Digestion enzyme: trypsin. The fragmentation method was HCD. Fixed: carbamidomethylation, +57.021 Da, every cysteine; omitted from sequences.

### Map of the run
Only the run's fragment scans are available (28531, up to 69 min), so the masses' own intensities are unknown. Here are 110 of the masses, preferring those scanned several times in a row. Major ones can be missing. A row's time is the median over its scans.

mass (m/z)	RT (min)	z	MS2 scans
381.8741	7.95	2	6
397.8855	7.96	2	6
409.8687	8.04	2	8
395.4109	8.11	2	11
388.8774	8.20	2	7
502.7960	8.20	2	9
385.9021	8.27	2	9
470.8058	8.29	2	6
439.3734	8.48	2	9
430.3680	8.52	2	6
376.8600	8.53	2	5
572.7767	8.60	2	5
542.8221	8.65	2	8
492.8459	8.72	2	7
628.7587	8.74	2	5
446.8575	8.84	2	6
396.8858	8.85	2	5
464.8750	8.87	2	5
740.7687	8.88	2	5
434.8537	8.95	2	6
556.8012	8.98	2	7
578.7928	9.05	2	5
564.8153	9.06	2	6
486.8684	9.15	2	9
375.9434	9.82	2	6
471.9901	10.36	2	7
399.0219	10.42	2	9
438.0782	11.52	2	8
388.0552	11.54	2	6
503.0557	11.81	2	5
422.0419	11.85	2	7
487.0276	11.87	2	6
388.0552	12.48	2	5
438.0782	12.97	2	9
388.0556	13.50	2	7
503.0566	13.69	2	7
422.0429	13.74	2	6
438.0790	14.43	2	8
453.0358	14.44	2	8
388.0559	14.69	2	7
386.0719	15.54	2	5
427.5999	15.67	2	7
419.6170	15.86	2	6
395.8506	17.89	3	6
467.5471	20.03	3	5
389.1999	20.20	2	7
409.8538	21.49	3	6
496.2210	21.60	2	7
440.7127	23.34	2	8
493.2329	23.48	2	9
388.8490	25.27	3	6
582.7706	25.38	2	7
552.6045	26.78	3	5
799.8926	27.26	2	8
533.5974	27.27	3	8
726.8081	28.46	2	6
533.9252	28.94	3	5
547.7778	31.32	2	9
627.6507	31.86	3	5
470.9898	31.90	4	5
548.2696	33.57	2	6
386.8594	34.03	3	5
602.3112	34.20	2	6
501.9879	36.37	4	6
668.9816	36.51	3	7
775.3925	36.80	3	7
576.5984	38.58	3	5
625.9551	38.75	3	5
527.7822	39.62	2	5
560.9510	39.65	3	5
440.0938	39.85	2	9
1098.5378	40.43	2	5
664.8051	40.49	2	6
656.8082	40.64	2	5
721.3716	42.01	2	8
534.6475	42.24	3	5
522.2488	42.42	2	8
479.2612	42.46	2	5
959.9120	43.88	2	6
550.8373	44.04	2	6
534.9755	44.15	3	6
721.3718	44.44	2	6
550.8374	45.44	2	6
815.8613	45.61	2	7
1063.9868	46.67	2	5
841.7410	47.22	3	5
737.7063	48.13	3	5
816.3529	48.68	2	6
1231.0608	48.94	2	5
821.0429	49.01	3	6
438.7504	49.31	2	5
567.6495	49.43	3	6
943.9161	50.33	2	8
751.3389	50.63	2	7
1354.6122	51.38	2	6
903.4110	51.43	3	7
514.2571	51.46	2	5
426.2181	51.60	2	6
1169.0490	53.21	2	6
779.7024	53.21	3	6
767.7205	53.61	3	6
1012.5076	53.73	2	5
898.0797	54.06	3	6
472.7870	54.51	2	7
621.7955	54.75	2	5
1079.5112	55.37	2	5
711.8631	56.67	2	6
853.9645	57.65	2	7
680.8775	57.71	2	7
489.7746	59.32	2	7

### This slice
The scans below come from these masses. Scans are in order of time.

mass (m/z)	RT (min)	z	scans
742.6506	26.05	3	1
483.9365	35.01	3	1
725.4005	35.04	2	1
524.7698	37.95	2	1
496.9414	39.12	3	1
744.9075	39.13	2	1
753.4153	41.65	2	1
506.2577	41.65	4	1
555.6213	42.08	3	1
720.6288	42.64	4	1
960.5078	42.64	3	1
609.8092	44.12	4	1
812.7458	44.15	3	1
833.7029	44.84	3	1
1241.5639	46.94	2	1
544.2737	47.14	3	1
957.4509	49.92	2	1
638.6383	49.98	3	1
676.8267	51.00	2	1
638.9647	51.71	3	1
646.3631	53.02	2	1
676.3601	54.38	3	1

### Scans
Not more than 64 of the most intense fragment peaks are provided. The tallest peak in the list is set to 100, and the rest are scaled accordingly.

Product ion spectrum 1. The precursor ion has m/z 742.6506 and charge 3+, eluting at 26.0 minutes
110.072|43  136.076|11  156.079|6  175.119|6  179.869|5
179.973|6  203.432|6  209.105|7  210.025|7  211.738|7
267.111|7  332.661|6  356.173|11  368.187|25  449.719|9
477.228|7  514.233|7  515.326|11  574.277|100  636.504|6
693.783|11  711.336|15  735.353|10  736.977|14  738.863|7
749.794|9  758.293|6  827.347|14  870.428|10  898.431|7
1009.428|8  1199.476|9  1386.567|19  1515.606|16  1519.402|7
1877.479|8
Labelled peaks:
110.072	Imm-H
136.076	Imm-Y
175.119	y1
209.105	AH internal
267.111	EH internal
332.661	b6++
356.173	y6++
368.187	b7++
449.719	b8++
477.228	y4
514.233	b9++
574.277	y5
693.783	b12++
711.336	y6
735.353	b7
736.977	precursor-NH3+++
749.794	b13-NH3++
870.428	a8
898.431	b8
1199.476	y10
1386.567	b12
1515.606	b13
Proposed sequence: RAHQGNAYEEDDEHPGMNR (0.99)

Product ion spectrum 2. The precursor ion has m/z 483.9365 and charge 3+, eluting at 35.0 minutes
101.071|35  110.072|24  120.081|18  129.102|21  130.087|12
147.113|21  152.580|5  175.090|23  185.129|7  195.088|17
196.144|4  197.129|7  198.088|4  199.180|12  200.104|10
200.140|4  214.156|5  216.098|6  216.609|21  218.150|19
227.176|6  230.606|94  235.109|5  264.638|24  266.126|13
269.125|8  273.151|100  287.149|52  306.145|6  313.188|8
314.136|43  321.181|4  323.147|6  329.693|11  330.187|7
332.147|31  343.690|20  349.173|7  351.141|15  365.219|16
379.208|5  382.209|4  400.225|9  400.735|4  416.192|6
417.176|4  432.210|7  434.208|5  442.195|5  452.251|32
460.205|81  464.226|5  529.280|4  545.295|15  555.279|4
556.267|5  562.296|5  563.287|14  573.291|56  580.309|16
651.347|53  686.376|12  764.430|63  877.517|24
Labelled peaks:
101.071	Imm-Q
110.072	Imm-H
120.081	Imm-F
129.102	y1-H2O
130.087	y1-NH3
147.113	y1
185.129	LA internal
195.088	b2
198.088	QS-H2O internal
199.180	II-CO internal
200.104	AQ internal
200.140	y2-H2O
216.098	QS internal
218.150	y2
227.176	II internal
230.606	b4++
235.109	SF internal
266.126	HQ internal
287.149	b5++
306.145	SFA internal
313.188	LAQ internal
314.136	b3-H2O
323.147	GHQ internal
332.147	b3
343.690	b6++
365.219	y3
379.208	HQI internal
432.210	a4
442.195	b4-H2O
452.251	y4
460.205	b4
545.295	a5
555.279	b5-H2O
556.267	b5-NH3
562.296	y5-H2O
563.287	y5-NH3
573.291	b5
580.309	y5
651.347	y6
686.376	b6
764.430	y7
877.517	y8
Proposed sequence: HGHQIILAQSFAK (0.99)

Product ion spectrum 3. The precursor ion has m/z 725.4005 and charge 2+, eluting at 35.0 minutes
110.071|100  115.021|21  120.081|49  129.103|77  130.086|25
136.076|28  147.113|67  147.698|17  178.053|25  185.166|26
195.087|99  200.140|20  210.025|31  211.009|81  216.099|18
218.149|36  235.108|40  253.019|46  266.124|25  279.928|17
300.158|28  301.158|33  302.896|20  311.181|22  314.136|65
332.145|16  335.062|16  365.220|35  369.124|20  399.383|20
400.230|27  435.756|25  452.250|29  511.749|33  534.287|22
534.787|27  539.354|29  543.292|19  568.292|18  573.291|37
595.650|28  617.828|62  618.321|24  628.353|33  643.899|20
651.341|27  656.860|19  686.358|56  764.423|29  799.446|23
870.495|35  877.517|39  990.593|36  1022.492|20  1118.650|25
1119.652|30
Same neutral mass as scan 2, in a different charge state and at about the same time. Recurring here: that scan's b5, y1, y2, y3, y4, y6, y7 and y8.
Labelled peaks:
110.071	Imm-H
120.081	Imm-F
129.103	y1-H2O
130.086	y1-NH3
147.113	y1
195.087	b2
200.140	y2-H2O
218.149	y2
235.108	SF internal
266.124	HQ internal
314.136	b3-H2O
332.145	b3
365.220	y3
400.230	b7++
435.756	b8++
452.250	y4
534.287	b10-H2O++
534.787	b10-NH3++
543.292	b10++
573.291	b5
628.353	y11++
651.341	y6
656.860	y12++
686.358	b6
764.423	y7
799.446	b7
870.495	b8
877.517	y8
990.593	y9
1118.650	y10
1119.652	y10 13C
Proposed sequence: HGHQIILAQSFAK (0.99)

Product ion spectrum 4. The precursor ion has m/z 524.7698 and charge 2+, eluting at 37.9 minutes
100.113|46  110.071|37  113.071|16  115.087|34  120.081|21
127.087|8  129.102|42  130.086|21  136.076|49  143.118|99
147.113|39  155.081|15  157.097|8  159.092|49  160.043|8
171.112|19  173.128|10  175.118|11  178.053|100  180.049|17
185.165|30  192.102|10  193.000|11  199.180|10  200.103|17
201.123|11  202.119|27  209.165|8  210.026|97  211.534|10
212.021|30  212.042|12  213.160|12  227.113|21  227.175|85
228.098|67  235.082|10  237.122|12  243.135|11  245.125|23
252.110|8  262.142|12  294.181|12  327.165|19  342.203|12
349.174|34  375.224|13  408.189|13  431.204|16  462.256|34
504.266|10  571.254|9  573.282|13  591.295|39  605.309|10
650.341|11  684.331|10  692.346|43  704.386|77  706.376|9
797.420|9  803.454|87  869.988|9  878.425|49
Labelled peaks:
129.102	y1-H2O
130.086	y1-NH3
143.118	a2
147.113	y1
159.092	Imm-W
171.112	b2
375.224	y3
431.204	y7-NH3++
504.266	y4
605.309	y5
692.346	y6
878.425	y7
Proposed sequence: AVWSTEVEK (0.95)

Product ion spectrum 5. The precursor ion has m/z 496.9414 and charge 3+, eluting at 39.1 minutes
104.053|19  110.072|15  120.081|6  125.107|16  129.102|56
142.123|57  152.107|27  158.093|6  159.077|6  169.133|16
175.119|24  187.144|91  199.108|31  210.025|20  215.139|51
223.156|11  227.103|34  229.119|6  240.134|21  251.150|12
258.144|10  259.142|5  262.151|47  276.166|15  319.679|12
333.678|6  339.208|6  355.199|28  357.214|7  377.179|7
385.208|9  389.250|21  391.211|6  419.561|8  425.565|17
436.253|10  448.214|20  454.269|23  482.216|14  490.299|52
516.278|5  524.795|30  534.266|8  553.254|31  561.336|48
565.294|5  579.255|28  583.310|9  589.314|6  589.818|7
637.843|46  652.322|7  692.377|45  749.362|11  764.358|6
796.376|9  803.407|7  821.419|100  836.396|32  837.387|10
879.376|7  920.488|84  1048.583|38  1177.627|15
Labelled peaks:
104.053	Imm-M
158.093	y1-NH3
175.119	y1
187.144	a2
199.108	TP internal
215.139	b2
227.103	PE internal
229.119	VE internal
240.134	EK-H2O internal
258.144	EK internal
259.142	y2-NH3
276.166	y2
355.199	PEK internal
357.214	EKV internal
389.250	y3
425.565	y11+++
454.269	PEKV internal
490.299	y4
516.278	y9-NH3++
524.795	y9++
561.336	y5
583.310	PEKVE internal
589.314	y10++
589.818	y10++ 13C
637.843	y11++
692.377	y6
803.407	y7-H2O
821.419	y7
920.488	y8
1048.583	y9
1177.627	y10
Proposed sequence: LTPEKVEMATLTR (0.99)
Looks chimeric with: HIACAVSGLMADSR (3+, m/z 496.58): b2 251.150, y2 262.151, y3 377.179, y4 448.214, b4 482.216, b5 553.254, y5 579.255, b6 652.322, y7 749.362, b8 796.376, y8 836.396

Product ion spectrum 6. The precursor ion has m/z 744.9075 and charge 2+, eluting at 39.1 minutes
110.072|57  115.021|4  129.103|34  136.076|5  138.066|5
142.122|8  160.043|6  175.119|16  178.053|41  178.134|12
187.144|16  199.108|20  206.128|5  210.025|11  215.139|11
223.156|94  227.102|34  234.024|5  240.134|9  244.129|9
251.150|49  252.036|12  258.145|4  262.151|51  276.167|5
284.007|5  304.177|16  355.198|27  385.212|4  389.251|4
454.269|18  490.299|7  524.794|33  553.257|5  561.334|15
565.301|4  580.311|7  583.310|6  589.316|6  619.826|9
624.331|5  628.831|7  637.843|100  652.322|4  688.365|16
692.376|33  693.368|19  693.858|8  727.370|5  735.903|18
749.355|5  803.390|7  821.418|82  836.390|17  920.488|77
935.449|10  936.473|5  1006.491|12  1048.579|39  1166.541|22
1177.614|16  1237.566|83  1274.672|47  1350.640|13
Same neutral mass as scan 5, in a different charge state and at about the same time. Recurring here: that scan's y6, y7, y8, y9, y9++, y10, y10++ and y11++.
Labelled peaks:
175.119	y1
187.144	a2
199.108	TP internal
215.139	b2
227.102	PE internal
240.134	EK-H2O internal
258.145	EK internal
276.167	y2
355.198	PEK internal
389.251	y3
454.269	PEKV internal
490.299	y4
524.794	y9++
561.334	y5
580.311	y10-H2O++
583.310	PEKVE internal
589.316	y10++
628.831	y11-H2O++
637.843	y11++
688.365	y12++
692.376	y6
735.903	precursor-H2O++
821.418	y7
920.488	y8
1048.579	y9
1177.614	y10
1274.672	y11
Proposed sequence: LTPEKVEMATLTR (0.99)
Looks chimeric with: HIACAVSGLMADSR (2+, m/z 744.36): b2 251.150, y2 262.151, b5 553.257, b6 652.322, y7 749.355, y8 836.390, y12 1237.566

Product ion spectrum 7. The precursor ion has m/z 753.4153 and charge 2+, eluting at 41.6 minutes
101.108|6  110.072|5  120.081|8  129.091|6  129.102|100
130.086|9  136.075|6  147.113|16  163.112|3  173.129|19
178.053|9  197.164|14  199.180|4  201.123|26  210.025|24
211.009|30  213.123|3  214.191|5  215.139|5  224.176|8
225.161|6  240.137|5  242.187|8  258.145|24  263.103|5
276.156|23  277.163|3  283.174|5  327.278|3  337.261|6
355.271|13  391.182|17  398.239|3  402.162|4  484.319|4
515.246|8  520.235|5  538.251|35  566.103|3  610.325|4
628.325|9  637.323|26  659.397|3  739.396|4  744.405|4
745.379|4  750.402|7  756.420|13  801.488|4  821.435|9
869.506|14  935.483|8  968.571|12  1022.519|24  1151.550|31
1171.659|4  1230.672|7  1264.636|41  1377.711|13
Labelled peaks:
101.108	a1
120.081	Imm-F
129.102	y1-H2O
130.086	y1-NH3
147.113	y1
214.191	a2
224.176	b2-H2O
225.161	b2-NH3
242.187	b2
258.145	y2-H2O
263.103	FD internal
276.156	y2
327.278	a3
337.261	b3-H2O
355.271	b3
391.182	y3
398.239	NAIV internal
402.162	ESNA internal
484.319	b4
520.235	y4-H2O
538.251	y4
637.323	y5
739.396	b7-NH3
744.405	precursor-H2O++
750.402	y6
756.420	b7
821.435	y7
869.506	b8
935.483	y8
968.571	b9
1022.519	y9
1151.550	y10
1230.672	b11
1264.636	y11
1377.711	y12
Proposed sequence: KLIESNAIVFDEK (0.99)

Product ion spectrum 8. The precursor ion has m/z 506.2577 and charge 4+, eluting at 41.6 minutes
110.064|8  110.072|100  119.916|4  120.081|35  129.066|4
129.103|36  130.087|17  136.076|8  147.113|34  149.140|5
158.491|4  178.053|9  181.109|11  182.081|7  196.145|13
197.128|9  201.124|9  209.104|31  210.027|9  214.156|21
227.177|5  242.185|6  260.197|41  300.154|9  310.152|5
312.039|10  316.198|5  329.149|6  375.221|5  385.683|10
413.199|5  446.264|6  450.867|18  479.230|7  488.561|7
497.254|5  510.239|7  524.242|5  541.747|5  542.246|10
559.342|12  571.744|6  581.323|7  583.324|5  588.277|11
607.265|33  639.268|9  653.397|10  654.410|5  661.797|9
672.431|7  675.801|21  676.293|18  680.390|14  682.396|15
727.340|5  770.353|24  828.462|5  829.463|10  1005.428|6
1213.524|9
Labelled peaks:
110.072	Imm-H
129.103	y1-H2O
130.087	y1-NH3
147.113	y1
181.109	a2
201.124	TV internal
209.104	b2
227.177	LL internal
242.185	y2-H2O
260.197	y2
300.154	LAD internal
310.152	b3
375.221	y3
446.264	y4
450.867	b12+++
488.561	b13+++
524.242	b5
541.747	b10++
559.342	y5
588.277	b16+++
607.265	b11++
639.268	b6
654.410	y6-H2O
672.431	y6
675.801	b12++
1213.524	b11
Proposed sequence: HATVDDDRATMHLLADLK (0.99)

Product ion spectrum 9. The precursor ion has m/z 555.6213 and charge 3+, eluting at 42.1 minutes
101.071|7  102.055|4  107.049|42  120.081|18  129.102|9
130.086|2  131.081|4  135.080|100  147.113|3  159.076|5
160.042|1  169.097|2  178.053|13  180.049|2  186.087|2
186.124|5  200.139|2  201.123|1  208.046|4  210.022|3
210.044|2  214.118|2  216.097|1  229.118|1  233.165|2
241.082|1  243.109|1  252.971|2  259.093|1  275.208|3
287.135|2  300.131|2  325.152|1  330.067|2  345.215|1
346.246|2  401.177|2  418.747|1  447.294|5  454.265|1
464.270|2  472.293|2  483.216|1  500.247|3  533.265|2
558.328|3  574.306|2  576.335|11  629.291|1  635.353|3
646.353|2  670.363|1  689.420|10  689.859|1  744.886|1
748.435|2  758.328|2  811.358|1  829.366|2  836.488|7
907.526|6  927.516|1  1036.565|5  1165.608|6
Labelled peaks:
101.071	Imm-Q
102.055	Imm-E
120.081	Imm-F
129.102	y1-H2O
130.086	y1-NH3
131.081	a2
147.113	y1
159.076	b2
275.208	y2
287.135	b3
300.131	GQN internal
345.215	y6++
346.246	y3
401.177	b4
418.747	y7++
447.294	y4
454.265	y8++
483.216	b5-NH3
500.247	b5
558.328	y5-H2O
574.306	y10-H2O++
576.335	y5
629.291	b6
689.420	y6
689.859	y12++
744.886	y13-H2O++
758.328	b7
811.358	b8-H2O
829.366	b8
836.488	y7
907.526	y8
1036.565	y9
1165.608	y10
Proposed sequence: TGQNVEEAFLETAKK (0.99)

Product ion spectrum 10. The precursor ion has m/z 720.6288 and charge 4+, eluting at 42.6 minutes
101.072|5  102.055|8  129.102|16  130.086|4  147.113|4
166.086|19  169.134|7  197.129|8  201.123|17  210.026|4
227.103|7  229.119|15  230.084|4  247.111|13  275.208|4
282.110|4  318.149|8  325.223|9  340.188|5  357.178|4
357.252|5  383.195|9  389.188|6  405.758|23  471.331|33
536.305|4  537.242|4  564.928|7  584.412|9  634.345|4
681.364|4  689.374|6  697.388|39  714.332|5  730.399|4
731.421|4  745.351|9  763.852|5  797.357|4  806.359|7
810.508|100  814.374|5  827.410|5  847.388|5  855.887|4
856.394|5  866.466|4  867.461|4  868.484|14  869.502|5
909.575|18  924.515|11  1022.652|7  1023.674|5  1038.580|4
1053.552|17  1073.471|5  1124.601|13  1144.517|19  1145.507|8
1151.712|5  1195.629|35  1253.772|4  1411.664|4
Labelled peaks:
101.072	Imm-Q
102.055	Imm-E
129.102	y1-H2O
130.086	y1-NH3
147.113	y1
169.134	PV-CO internal
197.129	PV internal
201.123	a2
227.103	PE internal
229.119	b2
275.208	y2
325.223	PVK internal
340.188	PEI internal
357.178	b3
357.252	y3-NH3
383.195	PVAD internal
405.758	y7++
471.331	y4
536.305	PEIPV internal
537.242	b9++
584.412	y5
763.852	b14++
810.508	y7
814.374	b15++
855.887	b16-H2O++
856.394	b16-NH3++
868.484	y16++
909.575	y8
1022.652	y9
1073.471	b9
1144.517	b10
1151.712	y10
1411.664	b13
Proposed sequence: VEQNEESKEAPVADTTEIVPEIPVKK (0.99)
Looks chimeric with: VM[+15.9949]AAENIPENPLK (2+, m/z 721.37): b2 247.111, b3 318.149, b4 389.188, y6 697.388, b7 745.351, y8 924.515, y9 1053.552, y10 1124.601, y11 1195.629

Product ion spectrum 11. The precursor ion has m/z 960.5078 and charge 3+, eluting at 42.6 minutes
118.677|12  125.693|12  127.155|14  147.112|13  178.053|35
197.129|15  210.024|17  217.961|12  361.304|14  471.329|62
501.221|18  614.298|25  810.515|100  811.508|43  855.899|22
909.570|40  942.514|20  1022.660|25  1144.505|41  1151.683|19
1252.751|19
The same neutral mass as scan 10, in a different charge state and at about the same time. The peaks in common include that scan's b10, y1, y4, y7, y8 and y9.
Labelled peaks:
147.112	y1
197.129	PV internal
471.329	y4
810.515	y7
855.899	b16-H2O++
909.570	y8
1022.660	y9
1144.505	b10
1151.683	y10
1252.751	y11
Proposed sequence: VEQNEESKEAPVADTTEIVPEIPVKK (0.90)

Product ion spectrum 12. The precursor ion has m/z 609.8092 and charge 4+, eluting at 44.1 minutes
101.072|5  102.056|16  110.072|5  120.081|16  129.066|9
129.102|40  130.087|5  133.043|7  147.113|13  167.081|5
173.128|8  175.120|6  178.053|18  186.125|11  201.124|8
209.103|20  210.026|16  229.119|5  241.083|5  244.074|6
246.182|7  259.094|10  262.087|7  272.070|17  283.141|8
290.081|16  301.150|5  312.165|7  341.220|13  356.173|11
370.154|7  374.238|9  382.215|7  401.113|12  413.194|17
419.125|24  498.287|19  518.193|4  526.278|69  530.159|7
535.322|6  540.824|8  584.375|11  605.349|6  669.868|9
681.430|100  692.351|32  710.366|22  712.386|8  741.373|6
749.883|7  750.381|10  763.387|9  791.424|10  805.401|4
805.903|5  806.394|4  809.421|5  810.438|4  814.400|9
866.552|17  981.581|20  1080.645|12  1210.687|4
Labelled peaks:
101.072	Imm-Q
102.056	Imm-E
110.072	Imm-H
120.081	Imm-F
129.102	y1-H2O
130.087	y1-NH3
133.043	Imm-C(cam)
147.113	y1
186.125	GK internal
201.124	VE-CO internal
209.103	b2
229.119	VE internal
241.083	EE-H2O internal
246.182	y2
259.094	EE internal
262.087	EC-CO internal
272.070	EC-H2O internal
290.081	EC internal
301.150	DGK internal
312.165	b6++
341.220	y6++
356.173	b3
374.238	y3
401.113	ECE-H2O internal
413.194	b4
419.125	ECE internal
498.287	a5
518.193	VECE internal
526.278	b5
535.322	PPIQV internal
540.824	y10++
584.375	y5
605.349	y11++
669.868	y12++
681.430	y6
692.351	b7-H2O
710.366	b7
741.373	y13-NH3++
749.883	y13++
750.381	y13++ 13C
791.424	b8-H2O
805.401	y14-H2O++
805.903	y14-NH3++
809.421	b8
814.400	y14++
866.552	y8
981.581	y9
1080.645	y10
Proposed sequence: AHFGLPSVECEEVDGKPPIQVK (0.99)

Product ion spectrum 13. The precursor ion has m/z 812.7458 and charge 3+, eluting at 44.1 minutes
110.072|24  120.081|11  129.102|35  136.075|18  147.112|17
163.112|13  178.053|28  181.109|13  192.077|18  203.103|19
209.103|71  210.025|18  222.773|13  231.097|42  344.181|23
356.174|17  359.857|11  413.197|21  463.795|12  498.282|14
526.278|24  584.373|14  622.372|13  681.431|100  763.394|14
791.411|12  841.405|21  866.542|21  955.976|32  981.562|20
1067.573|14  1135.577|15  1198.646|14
The same neutral mass as scan 12, in a different charge state and at about the same time. The peaks in common include that scan's b3, b4, b5, y1, y5, y6, y8 and y9.
Labelled peaks:
110.072	Imm-H
120.081	Imm-F
129.102	y1-H2O
147.112	y1
181.109	a2
209.103	b2
356.174	b3
413.197	b4
498.282	a5
526.278	b5
584.373	y5
681.431	y6
791.411	b8-H2O
866.542	y8
955.976	y17++
981.562	y9
Proposed sequence: AHFGLPSVECEEVDGKPPIQVK (0.90)

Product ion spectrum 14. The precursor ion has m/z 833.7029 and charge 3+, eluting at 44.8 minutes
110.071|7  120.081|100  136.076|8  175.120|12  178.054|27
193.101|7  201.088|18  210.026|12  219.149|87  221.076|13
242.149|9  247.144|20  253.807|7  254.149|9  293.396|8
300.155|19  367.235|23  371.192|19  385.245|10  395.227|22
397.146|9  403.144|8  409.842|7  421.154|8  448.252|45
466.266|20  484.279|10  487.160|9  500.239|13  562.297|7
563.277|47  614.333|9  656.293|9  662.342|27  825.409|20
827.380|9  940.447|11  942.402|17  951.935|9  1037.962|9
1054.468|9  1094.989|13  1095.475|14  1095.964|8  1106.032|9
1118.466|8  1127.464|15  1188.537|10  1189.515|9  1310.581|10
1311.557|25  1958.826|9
Labelled peaks:
110.071	Imm-H
120.081	Imm-F
136.076	Imm-Y
175.120	y1
219.149	a2
247.144	b2
397.146	HSGD internal
448.252	y4
487.160	DPCN internal
563.277	y5
656.293	y11++
662.342	y6
825.409	y7
940.447	y8
1054.468	y9
1118.466	y20-NH3++
1188.537	b11
1311.557	y11
Proposed sequence: FVDGLM[+15.9949]IHSGDPCNDYVN[+0.9840]TATR (0.90)

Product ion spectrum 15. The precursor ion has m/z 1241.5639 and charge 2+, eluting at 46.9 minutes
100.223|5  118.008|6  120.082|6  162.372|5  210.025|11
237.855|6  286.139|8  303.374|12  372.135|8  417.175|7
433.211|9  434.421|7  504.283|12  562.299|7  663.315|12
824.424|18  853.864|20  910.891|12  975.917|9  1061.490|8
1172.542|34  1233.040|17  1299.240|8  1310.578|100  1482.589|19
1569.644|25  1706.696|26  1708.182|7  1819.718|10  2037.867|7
Labelled peaks:
120.082	Imm-F
286.139	DGL internal
372.135	PCN internal
562.299	y5
663.315	b6
824.424	y7
853.864	y15++
975.917	y17++
1172.542	b11
1233.040	precursor-NH3++
1310.578	y11
1569.644	y14
1706.696	y15
Proposed sequence: FVDGLMIHSGDPCNDYVNTATR (0.90)

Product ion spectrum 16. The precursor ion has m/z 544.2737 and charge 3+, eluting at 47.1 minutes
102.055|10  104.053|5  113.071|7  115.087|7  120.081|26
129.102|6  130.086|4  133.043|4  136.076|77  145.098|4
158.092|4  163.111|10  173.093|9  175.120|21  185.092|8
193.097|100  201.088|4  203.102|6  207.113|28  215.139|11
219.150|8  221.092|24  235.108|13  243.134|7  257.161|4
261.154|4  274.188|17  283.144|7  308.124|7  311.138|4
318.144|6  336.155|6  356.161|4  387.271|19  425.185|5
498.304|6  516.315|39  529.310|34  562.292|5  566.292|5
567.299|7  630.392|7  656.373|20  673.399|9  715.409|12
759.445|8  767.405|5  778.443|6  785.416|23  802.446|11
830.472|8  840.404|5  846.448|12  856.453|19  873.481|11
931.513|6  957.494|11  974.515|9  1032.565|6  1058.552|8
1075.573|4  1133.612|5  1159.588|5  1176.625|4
Labelled peaks:
102.055	Imm-E
120.081	Imm-F
136.076	Imm-Y
145.098	TA-CO internal
158.092	y1-NH3
173.093	TA internal
175.120	y1
185.092	TT-H2O internal
193.097	a2
201.088	AE internal
203.102	TT internal
207.113	SF-CO internal
215.139	EI-CO internal
221.092	b2
235.108	SF internal
243.134	EI internal
257.161	y2-NH3
274.188	y2
308.124	b3
318.144	SFT-H2O internal
336.155	SFT internal
387.271	y3
498.304	y4-H2O
516.315	y4
656.373	y5-NH3
673.399	y5
785.416	y6-NH3
802.446	y6
856.453	y7-NH3
873.481	y7
957.494	y8-NH3
1058.552	y9-NH3
1075.573	y9
1159.588	y10-NH3
1176.625	y10
Proposed sequence: GYSFTTTAER[+0.9840]EIVR (0.90)

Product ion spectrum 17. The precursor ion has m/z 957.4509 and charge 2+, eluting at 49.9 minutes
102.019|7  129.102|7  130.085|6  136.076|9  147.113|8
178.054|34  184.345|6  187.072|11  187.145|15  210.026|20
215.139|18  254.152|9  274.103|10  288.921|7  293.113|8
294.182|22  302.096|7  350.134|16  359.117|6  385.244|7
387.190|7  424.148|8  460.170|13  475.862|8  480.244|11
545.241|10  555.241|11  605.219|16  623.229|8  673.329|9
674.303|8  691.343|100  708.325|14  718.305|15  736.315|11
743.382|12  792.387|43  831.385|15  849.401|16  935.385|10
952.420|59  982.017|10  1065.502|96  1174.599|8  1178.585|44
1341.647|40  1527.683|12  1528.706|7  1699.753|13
Labelled peaks:
129.102	y1-H2O
130.085	y1-NH3
136.076	Imm-Y
147.113	y1
187.072	GE internal
187.145	a2
215.139	b2
254.152	b3-H2O
274.103	TGD internal
293.113	EY internal
294.182	y2
302.096	DGE internal
350.134	GEY internal
359.117	GDGE internal
387.190	b4
480.244	y4
555.241	b6-H2O
673.329	y6-H2O
691.343	y6
708.325	a7
718.305	b7-H2O
736.315	b7
792.387	y7
831.385	b8-H2O
849.401	b8
935.385	y8-NH3
952.420	y8
1065.502	y9
1178.585	y10
1341.647	y11
1699.753	y15
Proposed sequence: LTGDGEYILCTPNGEFK (0.99)

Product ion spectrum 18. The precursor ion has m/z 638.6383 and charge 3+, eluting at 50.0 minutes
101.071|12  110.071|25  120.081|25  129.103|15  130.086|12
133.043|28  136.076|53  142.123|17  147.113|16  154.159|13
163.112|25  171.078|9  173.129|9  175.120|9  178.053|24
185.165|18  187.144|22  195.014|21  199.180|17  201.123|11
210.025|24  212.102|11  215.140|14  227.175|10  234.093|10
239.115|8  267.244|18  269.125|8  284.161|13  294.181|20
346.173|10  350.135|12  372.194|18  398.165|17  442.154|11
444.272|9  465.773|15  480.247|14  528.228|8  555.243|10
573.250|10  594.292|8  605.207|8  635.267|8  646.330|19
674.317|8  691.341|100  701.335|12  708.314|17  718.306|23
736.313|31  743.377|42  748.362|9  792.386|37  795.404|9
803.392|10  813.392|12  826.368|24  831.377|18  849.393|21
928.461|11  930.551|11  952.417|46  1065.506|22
Same neutral mass as scan 17, in a different charge state and at about the same time. Recurring here: scan 17's b8, y1, y2, y4, y6, y7, y8 and y9.
Labelled peaks:
120.081	Imm-F
129.103	y1-H2O
130.086	y1-NH3
133.043	Imm-C(cam)
136.076	Imm-Y
147.113	y1
187.144	a2
199.180	IL-CO internal
212.102	PN internal
215.140	b2
227.175	IL internal
269.125	PNG internal
294.181	y2
346.173	y6++
350.135	GEY internal
398.165	PNGE internal
480.247	y4
555.243	b6-H2O
573.250	b6
594.292	y5
674.317	y6-NH3
691.341	y6
718.306	b7-H2O
736.313	b7
792.386	y7
831.377	b8-H2O
849.393	b8
952.417	y8
1065.506	y9
Proposed sequence: LTGDGEYILCTPNGEFK (0.99)

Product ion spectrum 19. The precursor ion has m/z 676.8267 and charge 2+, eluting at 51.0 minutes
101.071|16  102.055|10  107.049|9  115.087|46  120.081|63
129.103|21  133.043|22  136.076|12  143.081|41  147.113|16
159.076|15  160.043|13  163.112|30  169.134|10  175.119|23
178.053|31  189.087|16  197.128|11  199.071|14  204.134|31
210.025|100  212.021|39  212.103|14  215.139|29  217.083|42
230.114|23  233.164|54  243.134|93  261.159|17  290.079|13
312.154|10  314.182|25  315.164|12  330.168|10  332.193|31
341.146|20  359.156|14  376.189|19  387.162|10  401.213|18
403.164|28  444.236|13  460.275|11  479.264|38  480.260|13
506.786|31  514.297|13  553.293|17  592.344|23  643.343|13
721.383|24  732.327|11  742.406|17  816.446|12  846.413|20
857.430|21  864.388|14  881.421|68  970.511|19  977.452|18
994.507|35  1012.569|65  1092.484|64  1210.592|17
Labelled peaks:
101.071	Imm-Q
102.055	Imm-E
115.087	a2
120.081	Imm-F
129.103	y1-H2O
133.043	Imm-C(cam)
143.081	b2
147.113	y1
204.134	y2
212.103	b3-H2O
230.114	b3
312.154	SEL-H2O internal
314.182	y3-H2O
315.164	y3-NH3
330.168	SEL internal
332.193	y3
341.146	b4-H2O
359.156	b4
403.164	ELC internal
479.264	y4
592.344	y5
721.383	y6
864.388	y7-NH3
881.421	y7
994.507	y8
1210.592	y10
Proposed sequence: AASELCELFQGK (0.95)

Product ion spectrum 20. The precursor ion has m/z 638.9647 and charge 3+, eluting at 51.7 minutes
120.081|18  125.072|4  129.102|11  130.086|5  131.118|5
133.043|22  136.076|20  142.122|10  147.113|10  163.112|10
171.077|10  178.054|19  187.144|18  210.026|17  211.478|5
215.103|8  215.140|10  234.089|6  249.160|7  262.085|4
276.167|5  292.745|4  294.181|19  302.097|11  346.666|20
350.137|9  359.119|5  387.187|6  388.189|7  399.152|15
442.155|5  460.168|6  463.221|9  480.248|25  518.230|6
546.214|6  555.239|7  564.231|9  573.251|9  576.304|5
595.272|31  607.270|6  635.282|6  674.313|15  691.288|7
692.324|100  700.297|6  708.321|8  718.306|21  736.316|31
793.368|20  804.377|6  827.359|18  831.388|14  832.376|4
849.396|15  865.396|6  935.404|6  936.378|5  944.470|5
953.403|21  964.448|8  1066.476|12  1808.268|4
Relative to scan 18, the neutral mass is about 0.98 Da heavier. Recurring here: scan 18's b2, b6, b7, b8, y1, y2 and y4. Shifted by that mass, divided by the ion's charge: that scan's y5 to 595.272, y6 to 692.324, y6++ to 346.666, y7 to 793.368, y8 to 953.403.
Labelled peaks:
120.081	Imm-F
129.102	y1-H2O
130.086	y1-NH3
133.043	Imm-C(cam)
136.076	Imm-Y
147.113	y1
187.144	a2
215.140	b2
234.089	CT-CO internal
262.085	CT internal
294.181	y2
302.097	DGE internal
346.666	y6++
350.137	GEY internal
359.119	GDGE internal
387.187	b4
399.152	PN[+0.9840]GE internal
463.221	y4-NH3
480.248	y4
555.239	b6-H2O
573.251	b6
595.272	y5
674.313	y6-H2O
692.324	y6
708.321	a7
718.306	b7-H2O
736.316	b7
793.368	y7
831.388	b8-H2O
849.396	b8
936.378	y8-NH3
944.470	b9-H2O
953.403	y8
Proposed sequence: LTGDGEYILCTPN[+0.9840]GEFK (0.99)

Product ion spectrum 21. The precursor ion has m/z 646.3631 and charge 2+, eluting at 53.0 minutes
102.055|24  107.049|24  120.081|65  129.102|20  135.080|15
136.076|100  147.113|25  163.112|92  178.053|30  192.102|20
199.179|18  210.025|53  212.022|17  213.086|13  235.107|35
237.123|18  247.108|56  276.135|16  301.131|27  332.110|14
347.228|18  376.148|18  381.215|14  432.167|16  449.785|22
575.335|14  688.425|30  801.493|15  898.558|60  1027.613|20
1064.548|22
Labelled peaks:
102.055	Imm-E
129.102	y1-H2O
136.076	Imm-Y
147.113	y1
237.123	a2
247.108	b2-H2O
347.228	y3
376.148	b3-H2O
449.785	y8++
575.335	y5
688.425	y6
801.493	y7
898.558	y8
1027.613	y9
Proposed sequence: YTEPLIDISIK (0.99)

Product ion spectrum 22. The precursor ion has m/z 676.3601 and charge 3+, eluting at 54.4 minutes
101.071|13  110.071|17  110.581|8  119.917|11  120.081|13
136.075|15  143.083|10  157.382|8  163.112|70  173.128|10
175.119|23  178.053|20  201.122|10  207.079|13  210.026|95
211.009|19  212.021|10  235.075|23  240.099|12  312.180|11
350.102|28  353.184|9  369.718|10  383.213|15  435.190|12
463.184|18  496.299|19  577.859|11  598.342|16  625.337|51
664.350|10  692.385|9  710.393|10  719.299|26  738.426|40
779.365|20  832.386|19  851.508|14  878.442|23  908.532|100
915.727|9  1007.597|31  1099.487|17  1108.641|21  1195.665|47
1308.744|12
Labelled peaks:
101.071	Imm-Q
110.071	Imm-H
173.128	IS-CO internal
175.119	y1
201.122	IS internal
207.079	a2
235.075	b2
312.180	y2
350.102	b3
369.718	y6++
383.213	y3
435.190	a4
463.184	b4
496.299	y4
598.342	y11++
625.337	y5
710.393	y13-NH3++
719.299	b6
738.426	y6
832.386	b7
851.508	y7
908.532	y8
1007.597	y9
1108.641	y10
1195.665	y11
1308.744	y12
Proposed sequence: M[+15.9949]SDIQQISTVGLLELAHR (0.50); else M[+15.9949]SDLQQISTVGLLELAHR (0.50)

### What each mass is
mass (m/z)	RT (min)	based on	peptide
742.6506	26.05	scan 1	RAHQGNAYEEDDEHPGMNR
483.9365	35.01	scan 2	HGHQIILAQSFAK
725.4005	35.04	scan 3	HGHQIILAQSFAK
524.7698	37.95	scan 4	AVWSTEVEK
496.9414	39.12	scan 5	LTPEKVEMATLTR
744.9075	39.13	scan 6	LTPEKVEMATLTR
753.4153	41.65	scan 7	KLIESNAIVFDEK
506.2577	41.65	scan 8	HATVDDDRATMHLLADLK
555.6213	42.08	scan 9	TGQNVEEAFLETAKK
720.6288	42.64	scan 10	VEQNEESKEAPVADTTEIVPEIPVKK
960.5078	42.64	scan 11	VEQNEESKEAPVADTTEIVPEIPVKK
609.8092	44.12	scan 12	AHFGLPSVECEEVDGKPPIQVK
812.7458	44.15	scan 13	AHFGLPSVECEEVDGKPPIQVK
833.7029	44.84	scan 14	FVDGLM[+15.9949]IHSGDPCNDYVN[+0.9840]TATR
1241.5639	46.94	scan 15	FVDGLMIHSGDPCNDYVNTATR
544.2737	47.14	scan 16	GYSFTTTAER[+0.9840]EIVR
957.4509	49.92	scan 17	LTGDGEYILCTPNGEFK
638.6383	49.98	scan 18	LTGDGEYILCTPNGEFK
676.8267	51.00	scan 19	AASELCELFQGK
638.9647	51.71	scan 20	LTGDGEYILCTPN[+0.9840]GEFK
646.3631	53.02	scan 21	YTEPLIDISIK
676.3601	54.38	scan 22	M[+15.9949]SDIQQISTVGLLELAHR (I or L uncertain)